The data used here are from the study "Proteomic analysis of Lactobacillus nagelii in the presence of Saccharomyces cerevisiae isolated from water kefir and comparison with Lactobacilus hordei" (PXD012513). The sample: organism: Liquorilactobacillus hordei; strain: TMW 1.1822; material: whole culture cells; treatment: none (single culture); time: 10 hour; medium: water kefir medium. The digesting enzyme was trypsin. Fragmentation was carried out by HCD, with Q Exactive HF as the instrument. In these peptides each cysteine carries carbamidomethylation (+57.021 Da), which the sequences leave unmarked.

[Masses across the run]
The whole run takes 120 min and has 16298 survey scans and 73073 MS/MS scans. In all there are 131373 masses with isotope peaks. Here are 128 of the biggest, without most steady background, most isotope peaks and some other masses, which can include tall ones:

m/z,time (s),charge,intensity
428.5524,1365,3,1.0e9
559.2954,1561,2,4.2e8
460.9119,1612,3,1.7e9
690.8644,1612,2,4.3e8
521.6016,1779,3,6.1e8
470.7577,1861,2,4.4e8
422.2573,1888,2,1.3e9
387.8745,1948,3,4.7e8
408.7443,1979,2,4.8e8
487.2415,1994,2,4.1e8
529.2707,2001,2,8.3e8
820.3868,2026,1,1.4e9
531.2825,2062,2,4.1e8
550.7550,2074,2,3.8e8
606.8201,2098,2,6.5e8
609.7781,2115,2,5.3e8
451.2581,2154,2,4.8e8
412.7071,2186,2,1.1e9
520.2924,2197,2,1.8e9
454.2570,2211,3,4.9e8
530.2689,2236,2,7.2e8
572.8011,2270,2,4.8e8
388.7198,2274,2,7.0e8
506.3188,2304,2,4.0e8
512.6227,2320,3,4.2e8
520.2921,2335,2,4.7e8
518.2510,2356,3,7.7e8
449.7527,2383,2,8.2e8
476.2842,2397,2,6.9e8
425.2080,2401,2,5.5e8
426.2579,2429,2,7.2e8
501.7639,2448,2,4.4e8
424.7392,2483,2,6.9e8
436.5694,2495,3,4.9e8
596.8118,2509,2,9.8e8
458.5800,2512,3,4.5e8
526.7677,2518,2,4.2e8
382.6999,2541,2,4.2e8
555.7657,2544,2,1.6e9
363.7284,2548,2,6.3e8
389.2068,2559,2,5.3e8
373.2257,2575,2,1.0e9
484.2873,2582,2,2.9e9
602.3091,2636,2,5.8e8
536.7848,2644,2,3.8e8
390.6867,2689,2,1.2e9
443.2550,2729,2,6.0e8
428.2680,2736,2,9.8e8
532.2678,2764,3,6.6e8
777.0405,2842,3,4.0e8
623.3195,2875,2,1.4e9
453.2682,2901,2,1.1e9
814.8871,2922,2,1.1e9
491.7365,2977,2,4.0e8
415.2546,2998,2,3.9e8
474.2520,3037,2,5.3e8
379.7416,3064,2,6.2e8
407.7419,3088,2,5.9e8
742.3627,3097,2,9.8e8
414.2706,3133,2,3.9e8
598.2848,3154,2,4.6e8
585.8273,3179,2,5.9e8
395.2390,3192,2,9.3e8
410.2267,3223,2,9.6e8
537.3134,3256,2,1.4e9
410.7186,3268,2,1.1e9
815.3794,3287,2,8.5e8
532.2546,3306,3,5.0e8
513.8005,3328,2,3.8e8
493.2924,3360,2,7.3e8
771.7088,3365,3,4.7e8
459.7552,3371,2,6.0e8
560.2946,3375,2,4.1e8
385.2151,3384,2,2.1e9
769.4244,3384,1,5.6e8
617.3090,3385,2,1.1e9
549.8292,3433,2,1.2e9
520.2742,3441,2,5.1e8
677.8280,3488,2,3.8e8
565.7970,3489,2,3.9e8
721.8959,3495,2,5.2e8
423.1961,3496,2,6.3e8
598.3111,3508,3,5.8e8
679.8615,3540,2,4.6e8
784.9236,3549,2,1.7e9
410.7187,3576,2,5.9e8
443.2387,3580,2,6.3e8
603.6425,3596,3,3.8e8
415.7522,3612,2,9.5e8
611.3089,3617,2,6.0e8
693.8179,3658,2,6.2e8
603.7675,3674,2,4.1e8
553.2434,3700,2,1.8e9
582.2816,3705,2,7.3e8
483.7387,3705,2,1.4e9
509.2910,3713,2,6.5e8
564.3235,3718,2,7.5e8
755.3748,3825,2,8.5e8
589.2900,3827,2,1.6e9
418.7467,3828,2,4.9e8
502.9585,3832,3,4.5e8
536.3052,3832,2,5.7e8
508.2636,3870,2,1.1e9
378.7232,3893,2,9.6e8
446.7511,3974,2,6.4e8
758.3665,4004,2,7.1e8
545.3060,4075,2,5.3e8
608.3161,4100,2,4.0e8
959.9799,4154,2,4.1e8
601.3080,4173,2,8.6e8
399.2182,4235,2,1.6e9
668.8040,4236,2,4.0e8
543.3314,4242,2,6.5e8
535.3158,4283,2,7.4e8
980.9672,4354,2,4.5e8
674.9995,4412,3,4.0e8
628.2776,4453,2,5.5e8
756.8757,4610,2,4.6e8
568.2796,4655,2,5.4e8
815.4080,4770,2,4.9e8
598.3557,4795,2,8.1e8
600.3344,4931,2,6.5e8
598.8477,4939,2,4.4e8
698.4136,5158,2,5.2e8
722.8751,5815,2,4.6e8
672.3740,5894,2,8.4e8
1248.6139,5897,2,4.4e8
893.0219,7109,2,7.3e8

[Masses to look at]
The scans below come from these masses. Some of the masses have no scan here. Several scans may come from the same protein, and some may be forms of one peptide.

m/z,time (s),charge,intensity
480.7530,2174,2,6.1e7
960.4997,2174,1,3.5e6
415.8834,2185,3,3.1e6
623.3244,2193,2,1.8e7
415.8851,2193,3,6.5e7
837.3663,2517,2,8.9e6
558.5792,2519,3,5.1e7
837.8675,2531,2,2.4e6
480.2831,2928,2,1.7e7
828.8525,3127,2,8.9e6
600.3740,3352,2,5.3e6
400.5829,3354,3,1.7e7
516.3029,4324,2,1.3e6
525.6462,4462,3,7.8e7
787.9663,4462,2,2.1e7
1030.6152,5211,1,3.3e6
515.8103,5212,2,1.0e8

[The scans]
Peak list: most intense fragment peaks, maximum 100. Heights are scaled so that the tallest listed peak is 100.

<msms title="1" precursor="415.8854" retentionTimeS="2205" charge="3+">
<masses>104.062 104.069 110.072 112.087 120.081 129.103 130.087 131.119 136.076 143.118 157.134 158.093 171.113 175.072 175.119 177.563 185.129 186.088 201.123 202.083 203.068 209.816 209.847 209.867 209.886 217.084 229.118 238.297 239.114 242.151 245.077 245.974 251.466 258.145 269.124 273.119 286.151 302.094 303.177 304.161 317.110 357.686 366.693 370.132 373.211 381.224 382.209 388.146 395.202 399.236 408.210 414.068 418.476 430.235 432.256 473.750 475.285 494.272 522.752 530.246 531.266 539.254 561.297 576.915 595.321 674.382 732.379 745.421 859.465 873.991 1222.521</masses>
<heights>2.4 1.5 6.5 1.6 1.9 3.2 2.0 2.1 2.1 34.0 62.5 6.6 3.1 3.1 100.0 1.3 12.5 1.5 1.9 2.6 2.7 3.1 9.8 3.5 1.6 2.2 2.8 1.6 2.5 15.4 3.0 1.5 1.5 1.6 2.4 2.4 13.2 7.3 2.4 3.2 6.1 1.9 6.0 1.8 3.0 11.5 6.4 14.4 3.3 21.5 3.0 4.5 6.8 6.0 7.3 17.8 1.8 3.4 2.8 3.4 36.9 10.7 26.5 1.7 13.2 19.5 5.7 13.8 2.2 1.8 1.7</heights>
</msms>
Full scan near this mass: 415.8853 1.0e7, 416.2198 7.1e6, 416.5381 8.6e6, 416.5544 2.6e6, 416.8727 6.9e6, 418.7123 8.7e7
Putative peptide: ALDSNAIEKER
Match probability: 0.99
Source protein: Large ribosomal subunit assembly factor BipA (bipA, A0A3Q8CM46, Liquorilactobacillus hordei)
Peak labels:
| m/z | ion |
|---|---|
| 175.119 | y1 |
| 304.161 | y2 |
| 432.256 | y3 |
| 561.297 | y4 |
| 674.382 | y5 |
| 745.421 | y6 |
| 373.211 | y6(2+) |
| 859.465 | y7 |
| 430.235 | y7(2+) |
| 473.750 | y8(2+) |
| 531.266 | y9(2+) |
| 185.129 | b2 |
| 158.093 | y1-NH3 |
| 286.151 | y2-H2O |
| 522.752 | y9-NH3(2+) |
| 157.134 | a2 |
| 175.072 | int. DS-CO |
| 186.088 | int. NA |
| 201.123 | int. LD-CO |
| 202.083 | int. SN |
| 203.068 | int. DS |
| 229.118 | int. LD |
| 258.145 | int. EK |
| 273.119 | int. SNA |
| 317.110 | int. DSN |
| 388.146 | int. DSNA |
| 112.087 | imm. R-NH3 |

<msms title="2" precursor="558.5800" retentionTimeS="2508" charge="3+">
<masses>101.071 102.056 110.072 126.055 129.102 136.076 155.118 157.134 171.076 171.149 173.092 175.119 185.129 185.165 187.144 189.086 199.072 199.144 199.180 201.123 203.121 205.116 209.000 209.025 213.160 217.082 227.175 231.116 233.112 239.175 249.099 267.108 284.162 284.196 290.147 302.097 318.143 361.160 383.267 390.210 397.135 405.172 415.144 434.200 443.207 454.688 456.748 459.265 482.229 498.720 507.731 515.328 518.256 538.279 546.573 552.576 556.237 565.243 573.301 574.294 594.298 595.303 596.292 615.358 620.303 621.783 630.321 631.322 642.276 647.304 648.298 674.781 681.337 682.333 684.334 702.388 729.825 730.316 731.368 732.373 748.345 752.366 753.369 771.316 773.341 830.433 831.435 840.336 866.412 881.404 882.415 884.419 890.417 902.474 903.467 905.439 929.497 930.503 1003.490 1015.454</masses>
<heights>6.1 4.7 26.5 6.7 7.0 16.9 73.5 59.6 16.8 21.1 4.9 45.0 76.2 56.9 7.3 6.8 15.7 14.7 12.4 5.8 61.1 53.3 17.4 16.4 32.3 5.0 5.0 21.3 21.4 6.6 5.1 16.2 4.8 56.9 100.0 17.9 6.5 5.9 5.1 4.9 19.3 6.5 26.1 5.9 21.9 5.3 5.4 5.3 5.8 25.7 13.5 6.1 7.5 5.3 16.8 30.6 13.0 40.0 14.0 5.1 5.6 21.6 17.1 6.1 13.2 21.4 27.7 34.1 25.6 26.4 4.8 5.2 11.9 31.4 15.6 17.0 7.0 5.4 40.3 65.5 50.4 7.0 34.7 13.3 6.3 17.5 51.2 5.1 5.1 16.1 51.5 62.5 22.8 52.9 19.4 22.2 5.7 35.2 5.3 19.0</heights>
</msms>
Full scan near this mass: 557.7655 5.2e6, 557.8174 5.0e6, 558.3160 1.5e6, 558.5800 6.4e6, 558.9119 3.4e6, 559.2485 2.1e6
Putative peptide: QSDTLDEHTEIDDR
Match probability: 0.99
Source protein: Large ribosomal subunit assembly factor BipA (bipA, A0A3Q8CM46, Liquorilactobacillus hordei)
Peak labels:
| m/z | ion |
|---|---|
| 175.119 | y1 |
| 290.147 | y2 |
| 405.172 | y3 |
| 518.256 | y4 |
| 647.304 | y5 |
| 748.345 | y6 |
| 443.207 | y7(2+) |
| 507.731 | y8(2+) |
| 565.243 | y9(2+) |
| 621.783 | y10(2+) |
| 729.825 | y12(2+) |
| 773.341 | y13(2+) |
| 434.200 | y7-H2O(2+) |
| 498.720 | y8-H2O(2+) |
| 556.237 | y9-H2O(2+) |
| 199.072 | b2-NH3 |
| 415.144 | b4-NH3 |
| 642.276 | b6-H2O |
| 771.316 | b7-H2O |
| 454.688 | b8-H2O(2+) |
| 101.071 | a1 |
| 552.576 | prec-H2O(3+) |
| 102.056 | imm. E |
| 110.072 | imm. H |

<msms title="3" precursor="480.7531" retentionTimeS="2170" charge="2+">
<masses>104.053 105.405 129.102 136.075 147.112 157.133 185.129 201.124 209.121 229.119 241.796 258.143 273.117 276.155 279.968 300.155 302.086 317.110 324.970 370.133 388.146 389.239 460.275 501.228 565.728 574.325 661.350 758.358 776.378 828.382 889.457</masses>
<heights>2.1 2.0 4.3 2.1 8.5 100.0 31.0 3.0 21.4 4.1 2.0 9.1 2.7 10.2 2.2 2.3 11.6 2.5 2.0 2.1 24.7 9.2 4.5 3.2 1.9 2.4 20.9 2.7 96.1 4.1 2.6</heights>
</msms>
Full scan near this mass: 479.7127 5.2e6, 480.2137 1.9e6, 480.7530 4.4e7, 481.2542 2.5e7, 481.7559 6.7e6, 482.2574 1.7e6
Compared with scan 1, the neutral mass is about 285.14 Da lighter. Shared peaks include scan 1's b2. Moved by the same mass: that scan's y3 to 147.112 (y1 here), y4 to 276.155 (y2 here), y5 to 389.239 (y3 here), y6 to 460.275 (y4 here), y7 to 574.325 (y5 here).
Putative peptide: ALDSNAIEK
Match probability: 0.99
Source protein: Large ribosomal subunit assembly factor BipA (bipA, A0A3Q8CM46, Liquorilactobacillus hordei)
Peak labels:
| m/z | ion |
|---|---|
| 147.112 | y1 |
| 276.155 | y2 |
| 389.239 | y3 |
| 460.275 | y4 |
| 574.325 | y5 |
| 661.350 | y6 |
| 776.378 | y7 |
| 889.457 | y8 |
| 185.129 | b2 |
| 300.155 | b3 |
| 501.228 | b5 |
| 129.102 | y1-H2O |
| 258.143 | y2-H2O |
| 758.358 | y7-H2O |
| 157.133 | a2 |
| 201.124 | int. LD-CO |
| 229.119 | int. LD |
| 273.117 | int. SNA |
| 317.110 | int. DSN |
| 388.146 | int. DSNA |

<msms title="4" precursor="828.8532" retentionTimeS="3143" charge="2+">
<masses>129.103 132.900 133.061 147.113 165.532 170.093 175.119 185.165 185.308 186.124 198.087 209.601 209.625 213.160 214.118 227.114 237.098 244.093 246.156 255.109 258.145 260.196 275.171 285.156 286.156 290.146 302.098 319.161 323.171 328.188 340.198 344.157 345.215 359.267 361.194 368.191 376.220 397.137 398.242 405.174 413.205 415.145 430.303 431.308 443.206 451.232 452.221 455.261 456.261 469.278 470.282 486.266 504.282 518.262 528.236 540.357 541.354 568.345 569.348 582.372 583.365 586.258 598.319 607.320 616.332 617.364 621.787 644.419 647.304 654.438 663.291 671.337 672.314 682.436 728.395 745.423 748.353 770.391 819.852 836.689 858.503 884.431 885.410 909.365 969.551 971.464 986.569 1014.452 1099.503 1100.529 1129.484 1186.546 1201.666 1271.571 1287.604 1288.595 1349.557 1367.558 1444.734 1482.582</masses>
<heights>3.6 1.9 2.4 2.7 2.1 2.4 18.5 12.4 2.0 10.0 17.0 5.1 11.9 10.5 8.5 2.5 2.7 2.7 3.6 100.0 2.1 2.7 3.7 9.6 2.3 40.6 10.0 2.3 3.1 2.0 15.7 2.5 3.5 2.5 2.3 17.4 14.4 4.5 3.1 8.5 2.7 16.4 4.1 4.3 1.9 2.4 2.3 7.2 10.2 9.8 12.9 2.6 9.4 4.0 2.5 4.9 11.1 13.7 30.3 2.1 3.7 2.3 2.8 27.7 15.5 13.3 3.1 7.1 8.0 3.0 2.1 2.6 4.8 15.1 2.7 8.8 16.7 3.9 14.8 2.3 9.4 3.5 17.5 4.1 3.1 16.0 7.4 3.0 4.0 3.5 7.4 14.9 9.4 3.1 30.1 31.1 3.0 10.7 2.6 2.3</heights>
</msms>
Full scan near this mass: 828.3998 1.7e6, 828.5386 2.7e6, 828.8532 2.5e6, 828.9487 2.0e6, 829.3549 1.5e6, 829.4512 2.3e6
Against scan 2, this peptide measures about 17.03 Da lighter. The peaks in common include scan 2's y1, y2, y3, y4, y5, y6, y7(2+) and y10(2+).
Putative peptide: (-17.03)-QSDTLDEHTEIDDR
Match probability: 0.99
Source protein: Large ribosomal subunit assembly factor BipA (bipA, A0A3Q8CM46, Liquorilactobacillus hordei)
Peak labels:
| m/z | ion |
|---|---|
| 175.119 | y1 |
| 290.146 | y2 |
| 405.174 | y3 |
| 518.262 | y4 |
| 647.304 | y5 |
| 748.353 | y6 |
| 885.410 | y7 |
| 443.206 | y7(2+) |
| 1014.452 | y8 |
| 1129.484 | y9 |
| 621.787 | y10(2+) |
| 672.314 | y11(2+) |
| 415.145 | b4 |
| 528.236 | b5 |
| 909.365 | b8 |
| 1367.558 | b12 |
| 1482.582 | b13 |
| 663.291 | y11-H2O(2+) |
| 397.137 | b4-H2O |
| 1349.557 | b12-H2O |
| 819.852 | prec-H2O(2+) |

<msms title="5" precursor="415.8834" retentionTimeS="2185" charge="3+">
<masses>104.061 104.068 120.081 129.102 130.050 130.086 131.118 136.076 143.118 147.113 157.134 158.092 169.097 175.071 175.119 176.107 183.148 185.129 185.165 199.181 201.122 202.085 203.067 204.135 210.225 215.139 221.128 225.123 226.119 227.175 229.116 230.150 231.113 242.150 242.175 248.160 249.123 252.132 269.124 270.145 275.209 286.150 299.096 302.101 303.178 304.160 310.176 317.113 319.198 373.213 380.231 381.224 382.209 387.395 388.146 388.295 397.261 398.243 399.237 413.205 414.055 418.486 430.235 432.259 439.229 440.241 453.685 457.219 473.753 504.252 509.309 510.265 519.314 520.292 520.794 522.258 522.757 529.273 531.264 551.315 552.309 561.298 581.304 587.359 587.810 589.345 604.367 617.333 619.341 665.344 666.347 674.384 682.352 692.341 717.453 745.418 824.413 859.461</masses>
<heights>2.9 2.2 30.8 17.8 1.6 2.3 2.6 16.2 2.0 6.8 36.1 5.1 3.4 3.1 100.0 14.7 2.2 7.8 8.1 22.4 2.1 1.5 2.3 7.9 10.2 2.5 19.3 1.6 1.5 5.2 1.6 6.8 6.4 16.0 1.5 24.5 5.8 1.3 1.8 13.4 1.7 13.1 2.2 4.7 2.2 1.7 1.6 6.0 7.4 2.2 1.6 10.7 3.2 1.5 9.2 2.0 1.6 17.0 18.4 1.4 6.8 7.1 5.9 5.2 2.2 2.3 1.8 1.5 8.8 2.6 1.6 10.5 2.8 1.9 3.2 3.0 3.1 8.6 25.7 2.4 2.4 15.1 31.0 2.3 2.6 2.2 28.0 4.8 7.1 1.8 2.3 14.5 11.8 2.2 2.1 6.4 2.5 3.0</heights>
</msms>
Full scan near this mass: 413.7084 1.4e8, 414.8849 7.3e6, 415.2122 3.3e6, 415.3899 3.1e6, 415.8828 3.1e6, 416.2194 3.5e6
The same precursor as scan 1 and at about the same time. Recurring here: that scan's y4, y5, y6, y6(2+), y7, y7(2+), y8(2+) and y9(2+).
Putative peptide: ALDSNAIEKER
Match probability: 0.90
Source protein: Large ribosomal subunit assembly factor BipA (bipA, A0A3Q8CM46, Liquorilactobacillus hordei)
Peak labels:
| m/z | ion |
|---|---|
| 175.119 | y1 |
| 304.160 | y2 |
| 432.259 | y3 |
| 561.298 | y4 |
| 674.384 | y5 |
| 745.418 | y6 |
| 373.213 | y6(2+) |
| 859.461 | y7 |
| 430.235 | y7(2+) |
| 473.753 | y8(2+) |
| 531.264 | y9(2+) |
| 587.810 | y10(2+) |
| 185.129 | b2 |
| 158.092 | y1-NH3 |
| 286.150 | y2-H2O |
| 522.258 | y9-H2O(2+) |
| 522.757 | y9-NH3(2+) |
| 157.134 | a2 |
| 388.146 | int. DSNA |

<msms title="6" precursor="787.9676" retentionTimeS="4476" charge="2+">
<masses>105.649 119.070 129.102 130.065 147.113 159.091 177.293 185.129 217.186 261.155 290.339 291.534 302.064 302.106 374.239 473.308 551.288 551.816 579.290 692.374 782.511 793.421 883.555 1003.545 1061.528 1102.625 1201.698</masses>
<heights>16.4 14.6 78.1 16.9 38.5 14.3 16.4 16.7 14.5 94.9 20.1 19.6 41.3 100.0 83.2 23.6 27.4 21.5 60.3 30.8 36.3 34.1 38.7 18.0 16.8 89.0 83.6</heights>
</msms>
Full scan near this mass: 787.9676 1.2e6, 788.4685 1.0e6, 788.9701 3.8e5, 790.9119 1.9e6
Putative peptide: ALEQHLTPIVVINK
Match probability: 0.99
Source protein: Large ribosomal subunit assembly factor BipA (bipA, A0A3Q8CM46, Liquorilactobacillus hordei)
Peak labels:
| m/z | ion |
|---|---|
| 147.113 | y1 |
| 261.155 | y2 |
| 374.239 | y3 |
| 473.308 | y4 |
| 782.511 | y7 |
| 883.555 | y8 |
| 185.129 | b2 |
| 579.290 | b5 |
| 692.374 | b6 |
| 793.421 | b7 |
| 1102.625 | b10 |
| 551.816 | b10(2+) |
| 1201.698 | b11 |
| 129.102 | y1-H2O |

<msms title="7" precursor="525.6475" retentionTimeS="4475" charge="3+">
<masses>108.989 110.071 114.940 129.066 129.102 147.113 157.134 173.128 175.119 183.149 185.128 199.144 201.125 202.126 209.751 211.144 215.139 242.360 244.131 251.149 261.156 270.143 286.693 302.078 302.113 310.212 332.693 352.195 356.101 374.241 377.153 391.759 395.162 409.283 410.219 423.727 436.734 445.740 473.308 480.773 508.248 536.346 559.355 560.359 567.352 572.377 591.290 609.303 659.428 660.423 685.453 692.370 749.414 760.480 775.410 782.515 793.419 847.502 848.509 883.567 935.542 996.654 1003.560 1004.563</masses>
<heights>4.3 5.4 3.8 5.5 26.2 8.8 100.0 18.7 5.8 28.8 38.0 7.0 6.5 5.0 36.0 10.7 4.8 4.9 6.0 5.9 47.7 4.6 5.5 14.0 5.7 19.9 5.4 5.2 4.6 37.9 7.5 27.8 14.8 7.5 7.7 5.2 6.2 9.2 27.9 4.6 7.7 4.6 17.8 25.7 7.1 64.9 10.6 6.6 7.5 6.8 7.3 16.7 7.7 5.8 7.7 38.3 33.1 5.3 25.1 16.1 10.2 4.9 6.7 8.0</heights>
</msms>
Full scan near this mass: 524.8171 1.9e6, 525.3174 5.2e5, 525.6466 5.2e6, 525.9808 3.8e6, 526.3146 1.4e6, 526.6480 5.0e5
Same neutral mass as scan 6, at another charge and at about the same time. Recurring here: that scan's b6, b7, y1, y2, y3, y4, y7 and y8.
Putative peptide: ALEQHLTPIVVINK
Match probability: 0.99
Source protein: Large ribosomal subunit assembly factor BipA (bipA, A0A3Q8CM46, Liquorilactobacillus hordei)
Peak labels:
| m/z | ion |
|---|---|
| 147.113 | y1 |
| 261.156 | y2 |
| 374.241 | y3 |
| 473.308 | y4 |
| 572.377 | y5 |
| 286.693 | y5(2+) |
| 685.453 | y6 |
| 782.515 | y7 |
| 391.759 | y7(2+) |
| 883.567 | y8 |
| 996.654 | y9 |
| 567.352 | y10(2+) |
| 185.128 | b2 |
| 692.370 | b6 |
| 793.419 | b7 |
| 445.740 | b8(2+) |
| 1003.560 | b9 |
| 129.102 | y1-H2O |
| 244.131 | y2-NH3 |
| 775.410 | b7-H2O |
| 436.734 | b8-H2O(2+) |
| 157.134 | a2 |
| 183.149 | int. PI-CO |
| 199.144 | int. VV |
| 211.144 | int. PI |
| 215.139 | int. LT |
| 251.149 | int. HL |
| 310.212 | int. PIV |
| 352.195 | int. HLT |
| 409.283 | int. PIVV |
| 508.248 | int. LEQH |
| 110.071 | imm. H |
| 1004.563 | b9 13C |

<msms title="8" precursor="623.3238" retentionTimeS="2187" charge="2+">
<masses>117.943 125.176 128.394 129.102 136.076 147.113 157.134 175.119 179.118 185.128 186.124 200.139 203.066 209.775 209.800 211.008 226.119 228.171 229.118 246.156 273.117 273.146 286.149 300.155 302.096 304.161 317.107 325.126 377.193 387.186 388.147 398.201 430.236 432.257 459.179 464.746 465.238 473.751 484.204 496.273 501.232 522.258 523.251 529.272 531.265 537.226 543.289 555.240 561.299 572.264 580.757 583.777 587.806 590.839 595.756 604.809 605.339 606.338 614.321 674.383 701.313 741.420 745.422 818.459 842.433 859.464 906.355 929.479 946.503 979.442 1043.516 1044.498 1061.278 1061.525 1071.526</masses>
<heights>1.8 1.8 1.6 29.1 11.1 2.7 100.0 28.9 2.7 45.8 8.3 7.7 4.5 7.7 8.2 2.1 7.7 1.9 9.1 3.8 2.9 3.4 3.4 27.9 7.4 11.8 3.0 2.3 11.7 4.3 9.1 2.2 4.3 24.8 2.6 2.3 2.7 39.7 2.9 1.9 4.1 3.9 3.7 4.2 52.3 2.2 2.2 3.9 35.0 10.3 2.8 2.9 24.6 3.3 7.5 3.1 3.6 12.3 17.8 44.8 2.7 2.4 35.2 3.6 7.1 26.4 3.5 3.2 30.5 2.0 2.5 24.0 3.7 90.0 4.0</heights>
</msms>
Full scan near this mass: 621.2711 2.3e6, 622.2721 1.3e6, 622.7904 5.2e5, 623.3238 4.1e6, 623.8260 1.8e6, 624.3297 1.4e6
Same neutral mass as scan 1, in a different charge state and at about the same time. The peaks in common include scan 1's y3, y4, y5, y6, y7, y7(2+), y8(2+) and y9(2+).
Putative peptide: ALDSNAIEKER
Match probability: 0.99
Source protein: Large ribosomal subunit assembly factor BipA (bipA, A0A3Q8CM46, Liquorilactobacillus hordei)
Peak labels:
| m/z | ion |
|---|---|
| 175.119 | y1 |
| 304.161 | y2 |
| 432.257 | y3 |
| 561.299 | y4 |
| 674.383 | y5 |
| 745.422 | y6 |
| 859.464 | y7 |
| 430.236 | y7(2+) |
| 946.503 | y8 |
| 473.751 | y8(2+) |
| 1061.525 | y9 |
| 531.265 | y9(2+) |
| 587.806 | y10(2+) |
| 185.128 | b2 |
| 300.155 | b3 |
| 387.186 | b4 |
| 501.232 | b5 |
| 572.264 | b6 |
| 1071.526 | b10 |
| 286.149 | y2-H2O |
| 543.289 | y4-H2O |
| 842.433 | y7-NH3 |
| 464.746 | y8-H2O(2+) |
| 465.238 | y8-NH3(2+) |
| 1043.516 | y9-H2O |
| 1044.498 | y9-NH3 |
| 522.258 | y9-H2O(2+) |
| 484.204 | b5-NH3 |
| 555.240 | b6-NH3 |
| 157.134 | a2 |
| 614.321 | prec-H2O(2+) |
| 203.066 | int. DS |
| 229.118 | int. LD |
| 273.117 | int. SNA |
| 317.107 | int. DSN |
| 388.147 | int. DSNA |

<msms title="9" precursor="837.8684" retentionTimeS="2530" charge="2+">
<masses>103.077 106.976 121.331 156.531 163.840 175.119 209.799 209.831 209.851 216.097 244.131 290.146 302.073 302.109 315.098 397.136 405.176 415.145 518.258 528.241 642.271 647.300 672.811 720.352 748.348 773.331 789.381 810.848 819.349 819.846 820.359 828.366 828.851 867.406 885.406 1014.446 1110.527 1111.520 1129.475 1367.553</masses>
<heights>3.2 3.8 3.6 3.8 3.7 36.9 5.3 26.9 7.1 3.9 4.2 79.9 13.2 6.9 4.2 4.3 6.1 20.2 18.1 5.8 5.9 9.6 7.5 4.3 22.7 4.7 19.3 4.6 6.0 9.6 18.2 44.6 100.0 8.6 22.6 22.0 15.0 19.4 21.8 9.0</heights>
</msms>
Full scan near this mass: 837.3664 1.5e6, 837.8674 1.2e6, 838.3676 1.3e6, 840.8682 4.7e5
Putative peptide: QSDTLDEHTEIDDR as its M+1 isotope
Match probability: 0.99
Source protein: Large ribosomal subunit assembly factor BipA (bipA, A0A3Q8CM46, Liquorilactobacillus hordei)
Peak labels:
| m/z | ion |
|---|---|
| 175.119 | y1 |
| 290.146 | y2 |
| 405.176 | y3 |
| 518.258 | y4 |
| 647.300 | y5 |
| 748.348 | y6 |
| 885.406 | y7 |
| 1014.446 | y8 |
| 1129.475 | y9 |
| 773.331 | y13(2+) |
| 216.097 | b2 |
| 415.145 | b4-NH3 |
| 642.271 | b6-H2O |
| 1367.553 | b12-NH3 |
| 828.366 | prec-H2O(2+) |
| 828.851 | prec-NH3(2+) |

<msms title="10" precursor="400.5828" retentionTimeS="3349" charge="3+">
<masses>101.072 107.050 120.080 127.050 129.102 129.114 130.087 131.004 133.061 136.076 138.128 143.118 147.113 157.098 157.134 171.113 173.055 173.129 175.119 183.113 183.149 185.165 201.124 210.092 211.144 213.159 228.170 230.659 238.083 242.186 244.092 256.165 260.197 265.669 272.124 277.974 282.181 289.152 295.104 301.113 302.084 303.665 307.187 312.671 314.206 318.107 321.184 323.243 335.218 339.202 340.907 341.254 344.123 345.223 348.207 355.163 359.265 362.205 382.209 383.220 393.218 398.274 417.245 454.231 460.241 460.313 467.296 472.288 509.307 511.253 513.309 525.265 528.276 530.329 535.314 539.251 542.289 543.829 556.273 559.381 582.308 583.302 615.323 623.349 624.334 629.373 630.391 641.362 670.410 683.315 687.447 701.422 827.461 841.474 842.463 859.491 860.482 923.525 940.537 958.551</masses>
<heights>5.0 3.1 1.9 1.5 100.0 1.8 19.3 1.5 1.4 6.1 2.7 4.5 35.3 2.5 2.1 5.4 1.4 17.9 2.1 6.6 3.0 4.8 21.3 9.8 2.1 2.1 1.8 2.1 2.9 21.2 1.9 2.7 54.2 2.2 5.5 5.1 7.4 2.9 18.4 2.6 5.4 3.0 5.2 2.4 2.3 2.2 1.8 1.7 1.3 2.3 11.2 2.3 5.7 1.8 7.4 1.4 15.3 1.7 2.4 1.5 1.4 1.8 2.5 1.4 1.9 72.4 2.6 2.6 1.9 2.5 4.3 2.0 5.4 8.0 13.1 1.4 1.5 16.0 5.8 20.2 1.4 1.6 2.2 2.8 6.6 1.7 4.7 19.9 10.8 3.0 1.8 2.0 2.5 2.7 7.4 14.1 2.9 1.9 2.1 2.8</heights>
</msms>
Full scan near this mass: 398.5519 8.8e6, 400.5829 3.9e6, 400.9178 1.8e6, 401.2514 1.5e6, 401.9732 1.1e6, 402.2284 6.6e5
Putative peptide: IKVGDQVTVLK
Match probability: 0.99
Source protein: Large ribosomal subunit assembly factor BipA (bipA, A0A3Q8CM46, Liquorilactobacillus hordei)
Peak labels:
| m/z | ion |
|---|---|
| 147.113 | y1 |
| 260.197 | y2 |
| 359.265 | y3 |
| 460.313 | y4 |
| 230.659 | y4(2+) |
| 559.381 | y5 |
| 859.491 | y8 |
| 958.551 | y9 |
| 543.829 | y10(2+) |
| 242.186 | b2 |
| 341.254 | b3 |
| 398.274 | b4 |
| 641.362 | b6 |
| 321.184 | b6(2+) |
| 841.474 | b8 |
| 940.537 | b9 |
| 129.102 | y1-H2O |
| 130.087 | y1-NH3 |
| 670.410 | y6-NH3 |
| 335.218 | y6-H2O(2+) |
| 842.463 | y8-NH3 |
| 535.314 | y10-NH3(2+) |
| 323.243 | b3-H2O |
| 623.349 | b6-H2O |
| 624.334 | b6-NH3 |
| 312.671 | b6-NH3(2+) |
| 362.205 | b7-NH3(2+) |
| 923.525 | b9-NH3 |
| 157.098 | int. VG |
| 173.055 | int. GD |
| 173.129 | int. VT-CO |
| 183.113 | int. VT-H2O |
| 185.165 | int. VL-CO |
| 201.124 | int. VT |
| 213.159 | int. VL |
| 228.170 | int. KV |
| 244.092 | int. DQ |
| 272.124 | int. VGD |
| 301.113 | int. GDQ |
| 314.206 | int. TVL |
| 101.072 | imm. Q |

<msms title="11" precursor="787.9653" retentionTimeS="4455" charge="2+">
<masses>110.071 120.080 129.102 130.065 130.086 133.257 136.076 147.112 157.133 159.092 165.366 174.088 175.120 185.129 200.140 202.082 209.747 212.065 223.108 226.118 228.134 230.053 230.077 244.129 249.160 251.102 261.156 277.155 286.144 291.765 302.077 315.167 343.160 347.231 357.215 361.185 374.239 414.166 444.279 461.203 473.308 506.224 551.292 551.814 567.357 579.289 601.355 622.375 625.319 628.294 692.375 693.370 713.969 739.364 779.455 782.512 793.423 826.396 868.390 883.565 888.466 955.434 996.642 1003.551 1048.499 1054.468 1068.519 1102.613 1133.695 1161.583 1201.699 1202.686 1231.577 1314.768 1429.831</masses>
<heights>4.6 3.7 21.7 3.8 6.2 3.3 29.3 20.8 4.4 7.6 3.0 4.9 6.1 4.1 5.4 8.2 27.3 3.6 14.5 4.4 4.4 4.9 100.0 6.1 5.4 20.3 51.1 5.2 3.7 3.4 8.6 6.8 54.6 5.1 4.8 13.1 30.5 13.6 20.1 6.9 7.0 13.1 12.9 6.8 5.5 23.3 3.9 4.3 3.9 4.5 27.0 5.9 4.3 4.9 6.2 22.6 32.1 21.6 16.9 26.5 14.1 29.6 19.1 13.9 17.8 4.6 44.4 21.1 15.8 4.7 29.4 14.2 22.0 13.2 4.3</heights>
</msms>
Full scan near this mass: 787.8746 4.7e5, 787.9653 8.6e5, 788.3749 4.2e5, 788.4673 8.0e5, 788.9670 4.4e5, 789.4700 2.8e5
Same precursor as scan 6 and at about the same time. Shared peaks include scan 6's b10(2+), b11, y1, y2, y3, y4, y7 and y8.
Putative peptide: ALEQHLTPIVVINK
Match probability: 0.99
Source protein: Large ribosomal subunit assembly factor BipA (bipA, A0A3Q8CM46, Liquorilactobacillus hordei)
Peak labels:
| m/z | ion |
|---|---|
| 147.112 | y1 |
| 261.156 | y2 |
| 374.239 | y3 |
| 473.308 | y4 |
| 782.512 | y7 |
| 883.565 | y8 |
| 996.642 | y9 |
| 1133.695 | y10 |
| 567.357 | y10(2+) |
| 185.129 | b2 |
| 579.289 | b5 |
| 692.375 | b6 |
| 793.423 | b7 |
| 1003.551 | b9 |
| 1102.613 | b10 |
| 551.814 | b10(2+) |
| 1201.699 | b11 |
| 601.355 | b11(2+) |
| 1314.768 | b12 |
| 129.102 | y1-H2O |
| 130.086 | y1-NH3 |
| 244.129 | y2-NH3 |
| 357.215 | y3-NH3 |
| 622.375 | y11-H2O(2+) |
| 157.133 | a2 |
| 551.292 | a5 |
| 779.455 | prec-NH3(2+) |
| 110.071 | imm. H |
Further peaks fit a co-eluting peptide: DNLYLESNDYSIK/2 at m/z 787.37, with b2 230.077, b3 343.160, y3 347.231, b4 506.224, y5 625.319, y6 739.364, y7 826.396, y8 955.434, y9 1068.519, y10 1231.577

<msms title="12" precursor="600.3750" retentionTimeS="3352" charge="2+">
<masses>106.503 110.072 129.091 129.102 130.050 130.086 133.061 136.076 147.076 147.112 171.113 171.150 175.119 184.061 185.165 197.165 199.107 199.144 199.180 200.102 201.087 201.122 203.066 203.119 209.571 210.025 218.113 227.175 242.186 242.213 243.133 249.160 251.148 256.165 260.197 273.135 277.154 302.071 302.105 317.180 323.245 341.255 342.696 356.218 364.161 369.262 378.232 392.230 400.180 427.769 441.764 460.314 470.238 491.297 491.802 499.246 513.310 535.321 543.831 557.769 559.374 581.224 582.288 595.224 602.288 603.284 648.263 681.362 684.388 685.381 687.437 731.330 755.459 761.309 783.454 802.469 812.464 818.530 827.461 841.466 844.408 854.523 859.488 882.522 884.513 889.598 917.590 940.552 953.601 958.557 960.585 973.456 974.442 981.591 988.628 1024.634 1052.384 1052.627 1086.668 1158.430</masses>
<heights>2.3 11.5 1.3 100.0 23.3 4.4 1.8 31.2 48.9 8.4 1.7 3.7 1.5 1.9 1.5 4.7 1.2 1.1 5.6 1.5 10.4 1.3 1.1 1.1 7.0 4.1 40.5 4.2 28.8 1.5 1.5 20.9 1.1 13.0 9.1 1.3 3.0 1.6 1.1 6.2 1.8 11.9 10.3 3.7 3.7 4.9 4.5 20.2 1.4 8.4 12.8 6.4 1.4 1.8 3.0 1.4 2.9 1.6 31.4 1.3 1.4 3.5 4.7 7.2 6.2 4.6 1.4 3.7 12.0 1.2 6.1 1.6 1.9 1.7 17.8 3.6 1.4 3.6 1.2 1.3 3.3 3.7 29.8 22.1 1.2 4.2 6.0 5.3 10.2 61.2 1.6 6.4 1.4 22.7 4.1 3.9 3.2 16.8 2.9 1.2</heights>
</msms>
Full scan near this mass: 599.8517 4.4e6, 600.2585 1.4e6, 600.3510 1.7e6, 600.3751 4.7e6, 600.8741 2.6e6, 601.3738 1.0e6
Same neutral mass as scan 10, in a different charge state and at about the same time. Shared peaks include scan 10's b9, y1, y2, y4, y5, y8, y9 and y10(2+).
Putative peptide: IKVGDQVTVLK
Match probability: 0.90
Source protein: Large ribosomal subunit assembly factor BipA (bipA, A0A3Q8CM46, Liquorilactobacillus hordei)
Peak labels:
| m/z | ion |
|---|---|
| 147.112 | y1 |
| 260.197 | y2 |
| 460.314 | y4 |
| 559.374 | y5 |
| 687.437 | y6 |
| 802.469 | y7 |
| 859.488 | y8 |
| 958.557 | y9 |
| 1086.668 | y10 |
| 543.831 | y10(2+) |
| 242.186 | b2 |
| 341.255 | b3 |
| 513.310 | b5 |
| 841.466 | b8 |
| 940.552 | b9 |
| 129.102 | y1-H2O |
| 130.086 | y1-NH3 |
| 535.321 | y10-NH3(2+) |
| 323.245 | b3-H2O |
| 400.180 | int. VGDQ |
Further peaks fit a co-eluting peptide: VLRPAM(+15.99)VVVAQ/2 at m/z 599.85, with y1 147.076, y2 218.113, y3 317.180, b3 369.262, b6 684.388, b7 783.454, b8 882.522, b9 981.591, b10 1052.627

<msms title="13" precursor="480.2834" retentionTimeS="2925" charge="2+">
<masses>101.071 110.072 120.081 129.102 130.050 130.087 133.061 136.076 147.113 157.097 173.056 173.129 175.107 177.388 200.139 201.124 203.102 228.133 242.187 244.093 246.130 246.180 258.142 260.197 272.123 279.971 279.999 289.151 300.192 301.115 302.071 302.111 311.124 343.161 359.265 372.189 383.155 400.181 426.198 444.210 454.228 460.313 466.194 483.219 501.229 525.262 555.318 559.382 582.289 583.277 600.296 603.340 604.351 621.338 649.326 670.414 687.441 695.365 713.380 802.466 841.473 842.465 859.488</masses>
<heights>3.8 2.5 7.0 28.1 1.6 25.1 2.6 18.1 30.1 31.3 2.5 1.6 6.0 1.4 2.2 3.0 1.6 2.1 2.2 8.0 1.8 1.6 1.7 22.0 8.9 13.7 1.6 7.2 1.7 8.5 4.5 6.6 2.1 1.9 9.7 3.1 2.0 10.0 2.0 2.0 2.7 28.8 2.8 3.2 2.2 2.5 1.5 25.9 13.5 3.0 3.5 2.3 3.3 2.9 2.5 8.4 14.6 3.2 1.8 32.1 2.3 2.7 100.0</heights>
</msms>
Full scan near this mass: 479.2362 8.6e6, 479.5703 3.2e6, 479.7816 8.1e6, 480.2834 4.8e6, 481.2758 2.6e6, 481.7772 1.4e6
Putative peptide: VGDQVTVLK as its M+1 isotope
Match probability: 0.99
Source protein: Large ribosomal subunit assembly factor BipA (bipA, A0A3Q8CM46, Liquorilactobacillus hordei)
Peak labels:
| m/z | ion |
|---|---|
| 147.113 | y1 |
| 260.197 | y2 |
| 359.265 | y3 |
| 460.313 | y4 |
| 559.382 | y5 |
| 687.441 | y6 |
| 802.466 | y7 |
| 859.488 | y8 |
| 157.097 | b2 |
| 272.123 | b3 |
| 400.181 | b4 |
| 600.296 | b6 |
| 130.087 | y1-NH3 |
| 242.187 | y2-H2O |
| 670.414 | y6-NH3 |
| 841.473 | y8-H2O |
| 842.465 | y8-NH3 |
| 383.155 | b4-NH3 |
| 582.289 | b6-H2O |
| 583.277 | b6-NH3 |
| 129.102 | a2 |
| 372.189 | a4 |
| 173.056 | int. GD |
| 173.129 | int. VT-CO |
| 200.139 | int. QV-CO |
| 201.124 | int. VT |
| 228.133 | int. QV |
| 244.093 | int. DQ |
| 300.192 | int. VTV |
| 301.115 | int. GDQ |
| 343.161 | int. DQV |
| 444.210 | int. DQVT |
| 101.071 | imm. Q |

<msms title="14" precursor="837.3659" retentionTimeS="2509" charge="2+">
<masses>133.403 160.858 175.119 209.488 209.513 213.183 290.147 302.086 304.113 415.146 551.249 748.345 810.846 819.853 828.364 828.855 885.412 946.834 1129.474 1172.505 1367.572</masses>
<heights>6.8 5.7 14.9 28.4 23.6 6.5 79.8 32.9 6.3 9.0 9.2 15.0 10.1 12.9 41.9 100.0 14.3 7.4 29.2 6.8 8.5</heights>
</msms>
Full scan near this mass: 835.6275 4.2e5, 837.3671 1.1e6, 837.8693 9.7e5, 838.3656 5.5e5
Same neutral mass as scan 2, at another charge and at about the same time. Recurring here: that scan's y1, y2 and y6.
Putative peptide: QSDTLDEHTEIDDR
Match probability: 0.90
Source protein: Large ribosomal subunit assembly factor BipA (bipA, A0A3Q8CM46, Liquorilactobacillus hordei)
Peak labels:
| m/z | ion |
|---|---|
| 175.119 | y1 |
| 290.147 | y2 |
| 748.345 | y6 |
| 885.412 | y7 |
| 1129.474 | y9 |
| 415.146 | b4-NH3 |
| 1367.572 | b12-NH3 |
| 828.364 | prec-H2O(2+) |
| 828.855 | prec-NH3(2+) |
| 304.113 | int. SDT |

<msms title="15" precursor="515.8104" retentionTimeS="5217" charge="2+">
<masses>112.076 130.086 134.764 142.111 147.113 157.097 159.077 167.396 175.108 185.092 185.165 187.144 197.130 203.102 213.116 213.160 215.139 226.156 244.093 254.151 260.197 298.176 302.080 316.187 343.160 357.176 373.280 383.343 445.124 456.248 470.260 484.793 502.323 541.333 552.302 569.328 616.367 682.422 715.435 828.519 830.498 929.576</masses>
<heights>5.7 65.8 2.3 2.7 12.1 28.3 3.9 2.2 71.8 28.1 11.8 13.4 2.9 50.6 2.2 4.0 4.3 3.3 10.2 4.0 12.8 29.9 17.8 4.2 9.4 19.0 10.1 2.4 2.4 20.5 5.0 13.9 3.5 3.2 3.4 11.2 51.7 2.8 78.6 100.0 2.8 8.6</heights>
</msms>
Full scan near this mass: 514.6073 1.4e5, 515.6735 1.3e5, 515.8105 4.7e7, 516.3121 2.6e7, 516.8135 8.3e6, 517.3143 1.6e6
Putative peptide: TTLVNELLK
Match probability: 0.99
Source protein: Large ribosomal subunit assembly factor BipA (bipA, A0A3Q8CM46, Liquorilactobacillus hordei)
Peak labels:
| m/z | ion |
|---|---|
| 147.113 | y1 |
| 260.197 | y2 |
| 373.280 | y3 |
| 502.323 | y4 |
| 616.367 | y5 |
| 715.435 | y6 |
| 828.519 | y7 |
| 929.576 | y8 |
| 203.102 | b2 |
| 316.187 | b3 |
| 130.086 | y1-NH3 |
| 185.092 | b2-H2O |
| 298.176 | b3-H2O |
| 175.108 | a2 |
| 185.165 | int. LV-CO |
| 187.144 | int. TL-CO |
| 197.130 | int. TL-H2O |
| 213.160 | int. LV |
| 215.139 | int. TL |
| 244.093 | int. NE |
| 343.160 | int. VNE |
| 357.176 | int. NEL |
| 456.248 | int. LVNE |
| 470.260 | int. NELL |

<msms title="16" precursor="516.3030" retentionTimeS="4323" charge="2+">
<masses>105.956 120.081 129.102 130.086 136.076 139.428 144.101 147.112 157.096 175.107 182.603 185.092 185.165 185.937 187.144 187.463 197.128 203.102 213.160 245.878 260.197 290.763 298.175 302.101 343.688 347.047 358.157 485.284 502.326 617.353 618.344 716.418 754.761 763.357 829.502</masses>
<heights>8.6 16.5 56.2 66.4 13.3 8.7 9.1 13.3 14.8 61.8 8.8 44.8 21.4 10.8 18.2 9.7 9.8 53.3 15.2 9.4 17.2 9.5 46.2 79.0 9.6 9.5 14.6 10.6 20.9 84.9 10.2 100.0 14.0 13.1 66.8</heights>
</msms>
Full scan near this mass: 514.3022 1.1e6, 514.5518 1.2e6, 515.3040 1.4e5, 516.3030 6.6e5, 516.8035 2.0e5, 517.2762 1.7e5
Relative to scan 15, this peptide measures about 0.99 Da heavier. Shared peaks include scan 15's b2, y1, y2 and y4. Shifted by that mass: scan 15's y5 to 617.353, y6 to 716.418, y7 to 829.502.
Putative peptide: TTLVN(+0.98)ELLK
Match probability: 0.99
Source protein: Large ribosomal subunit assembly factor BipA (bipA, A0A3Q8CM46, Liquorilactobacillus hordei)
Peak labels:
| m/z | ion |
|---|---|
| 147.112 | y1 |
| 260.197 | y2 |
| 502.326 | y4 |
| 617.353 | y5 |
| 716.418 | y6 |
| 829.502 | y7 |
| 203.102 | b2 |
| 129.102 | y1-H2O |
| 130.086 | y1-NH3 |
| 185.092 | b2-H2O |
| 298.175 | b3-H2O |
| 175.107 | a2 |
| 185.165 | int. LV-CO |
| 213.160 | int. LV |

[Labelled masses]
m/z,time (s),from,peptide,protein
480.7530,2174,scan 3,ALDSNAIEK,bipA
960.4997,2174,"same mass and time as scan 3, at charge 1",ALDSNAIEK,bipA
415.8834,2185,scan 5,ALDSNAIEKER,bipA
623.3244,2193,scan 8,ALDSNAIEKER,bipA
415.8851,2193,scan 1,ALDSNAIEKER,bipA
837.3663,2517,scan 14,QSDTLDEHTEIDDR,bipA
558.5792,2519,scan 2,QSDTLDEHTEIDDR,bipA
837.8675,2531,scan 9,QSDTLDEHTEIDDR as its M+1 isotope,bipA
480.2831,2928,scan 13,VGDQVTVLK as its M+1 isotope,bipA
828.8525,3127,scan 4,(-17.03)-QSDTLDEHTEIDDR,bipA
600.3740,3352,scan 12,IKVGDQVTVLK,bipA
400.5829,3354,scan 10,IKVGDQVTVLK,bipA
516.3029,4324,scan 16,TTLVN(+0.98)ELLK,bipA
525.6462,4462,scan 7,ALEQHLTPIVVINK,bipA
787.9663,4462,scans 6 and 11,ALEQHLTPIVVINK,bipA
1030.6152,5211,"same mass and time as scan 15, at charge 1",TTLVNELLK,bipA
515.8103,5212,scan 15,TTLVNELLK,bipA

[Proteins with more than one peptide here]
- Scans 1, 2, 3, 4, 5, 6, 7, 8, 9, 10, 11, 12, 13, 14, 15 and 16: 7 peptides of Large ribosomal subunit assembly factor BipA (bipA, A0A3Q8CM46, Liquorilactobacillus hordei). These scans cover residues 21-54, 118-131 and 235-245 of its 615 residues.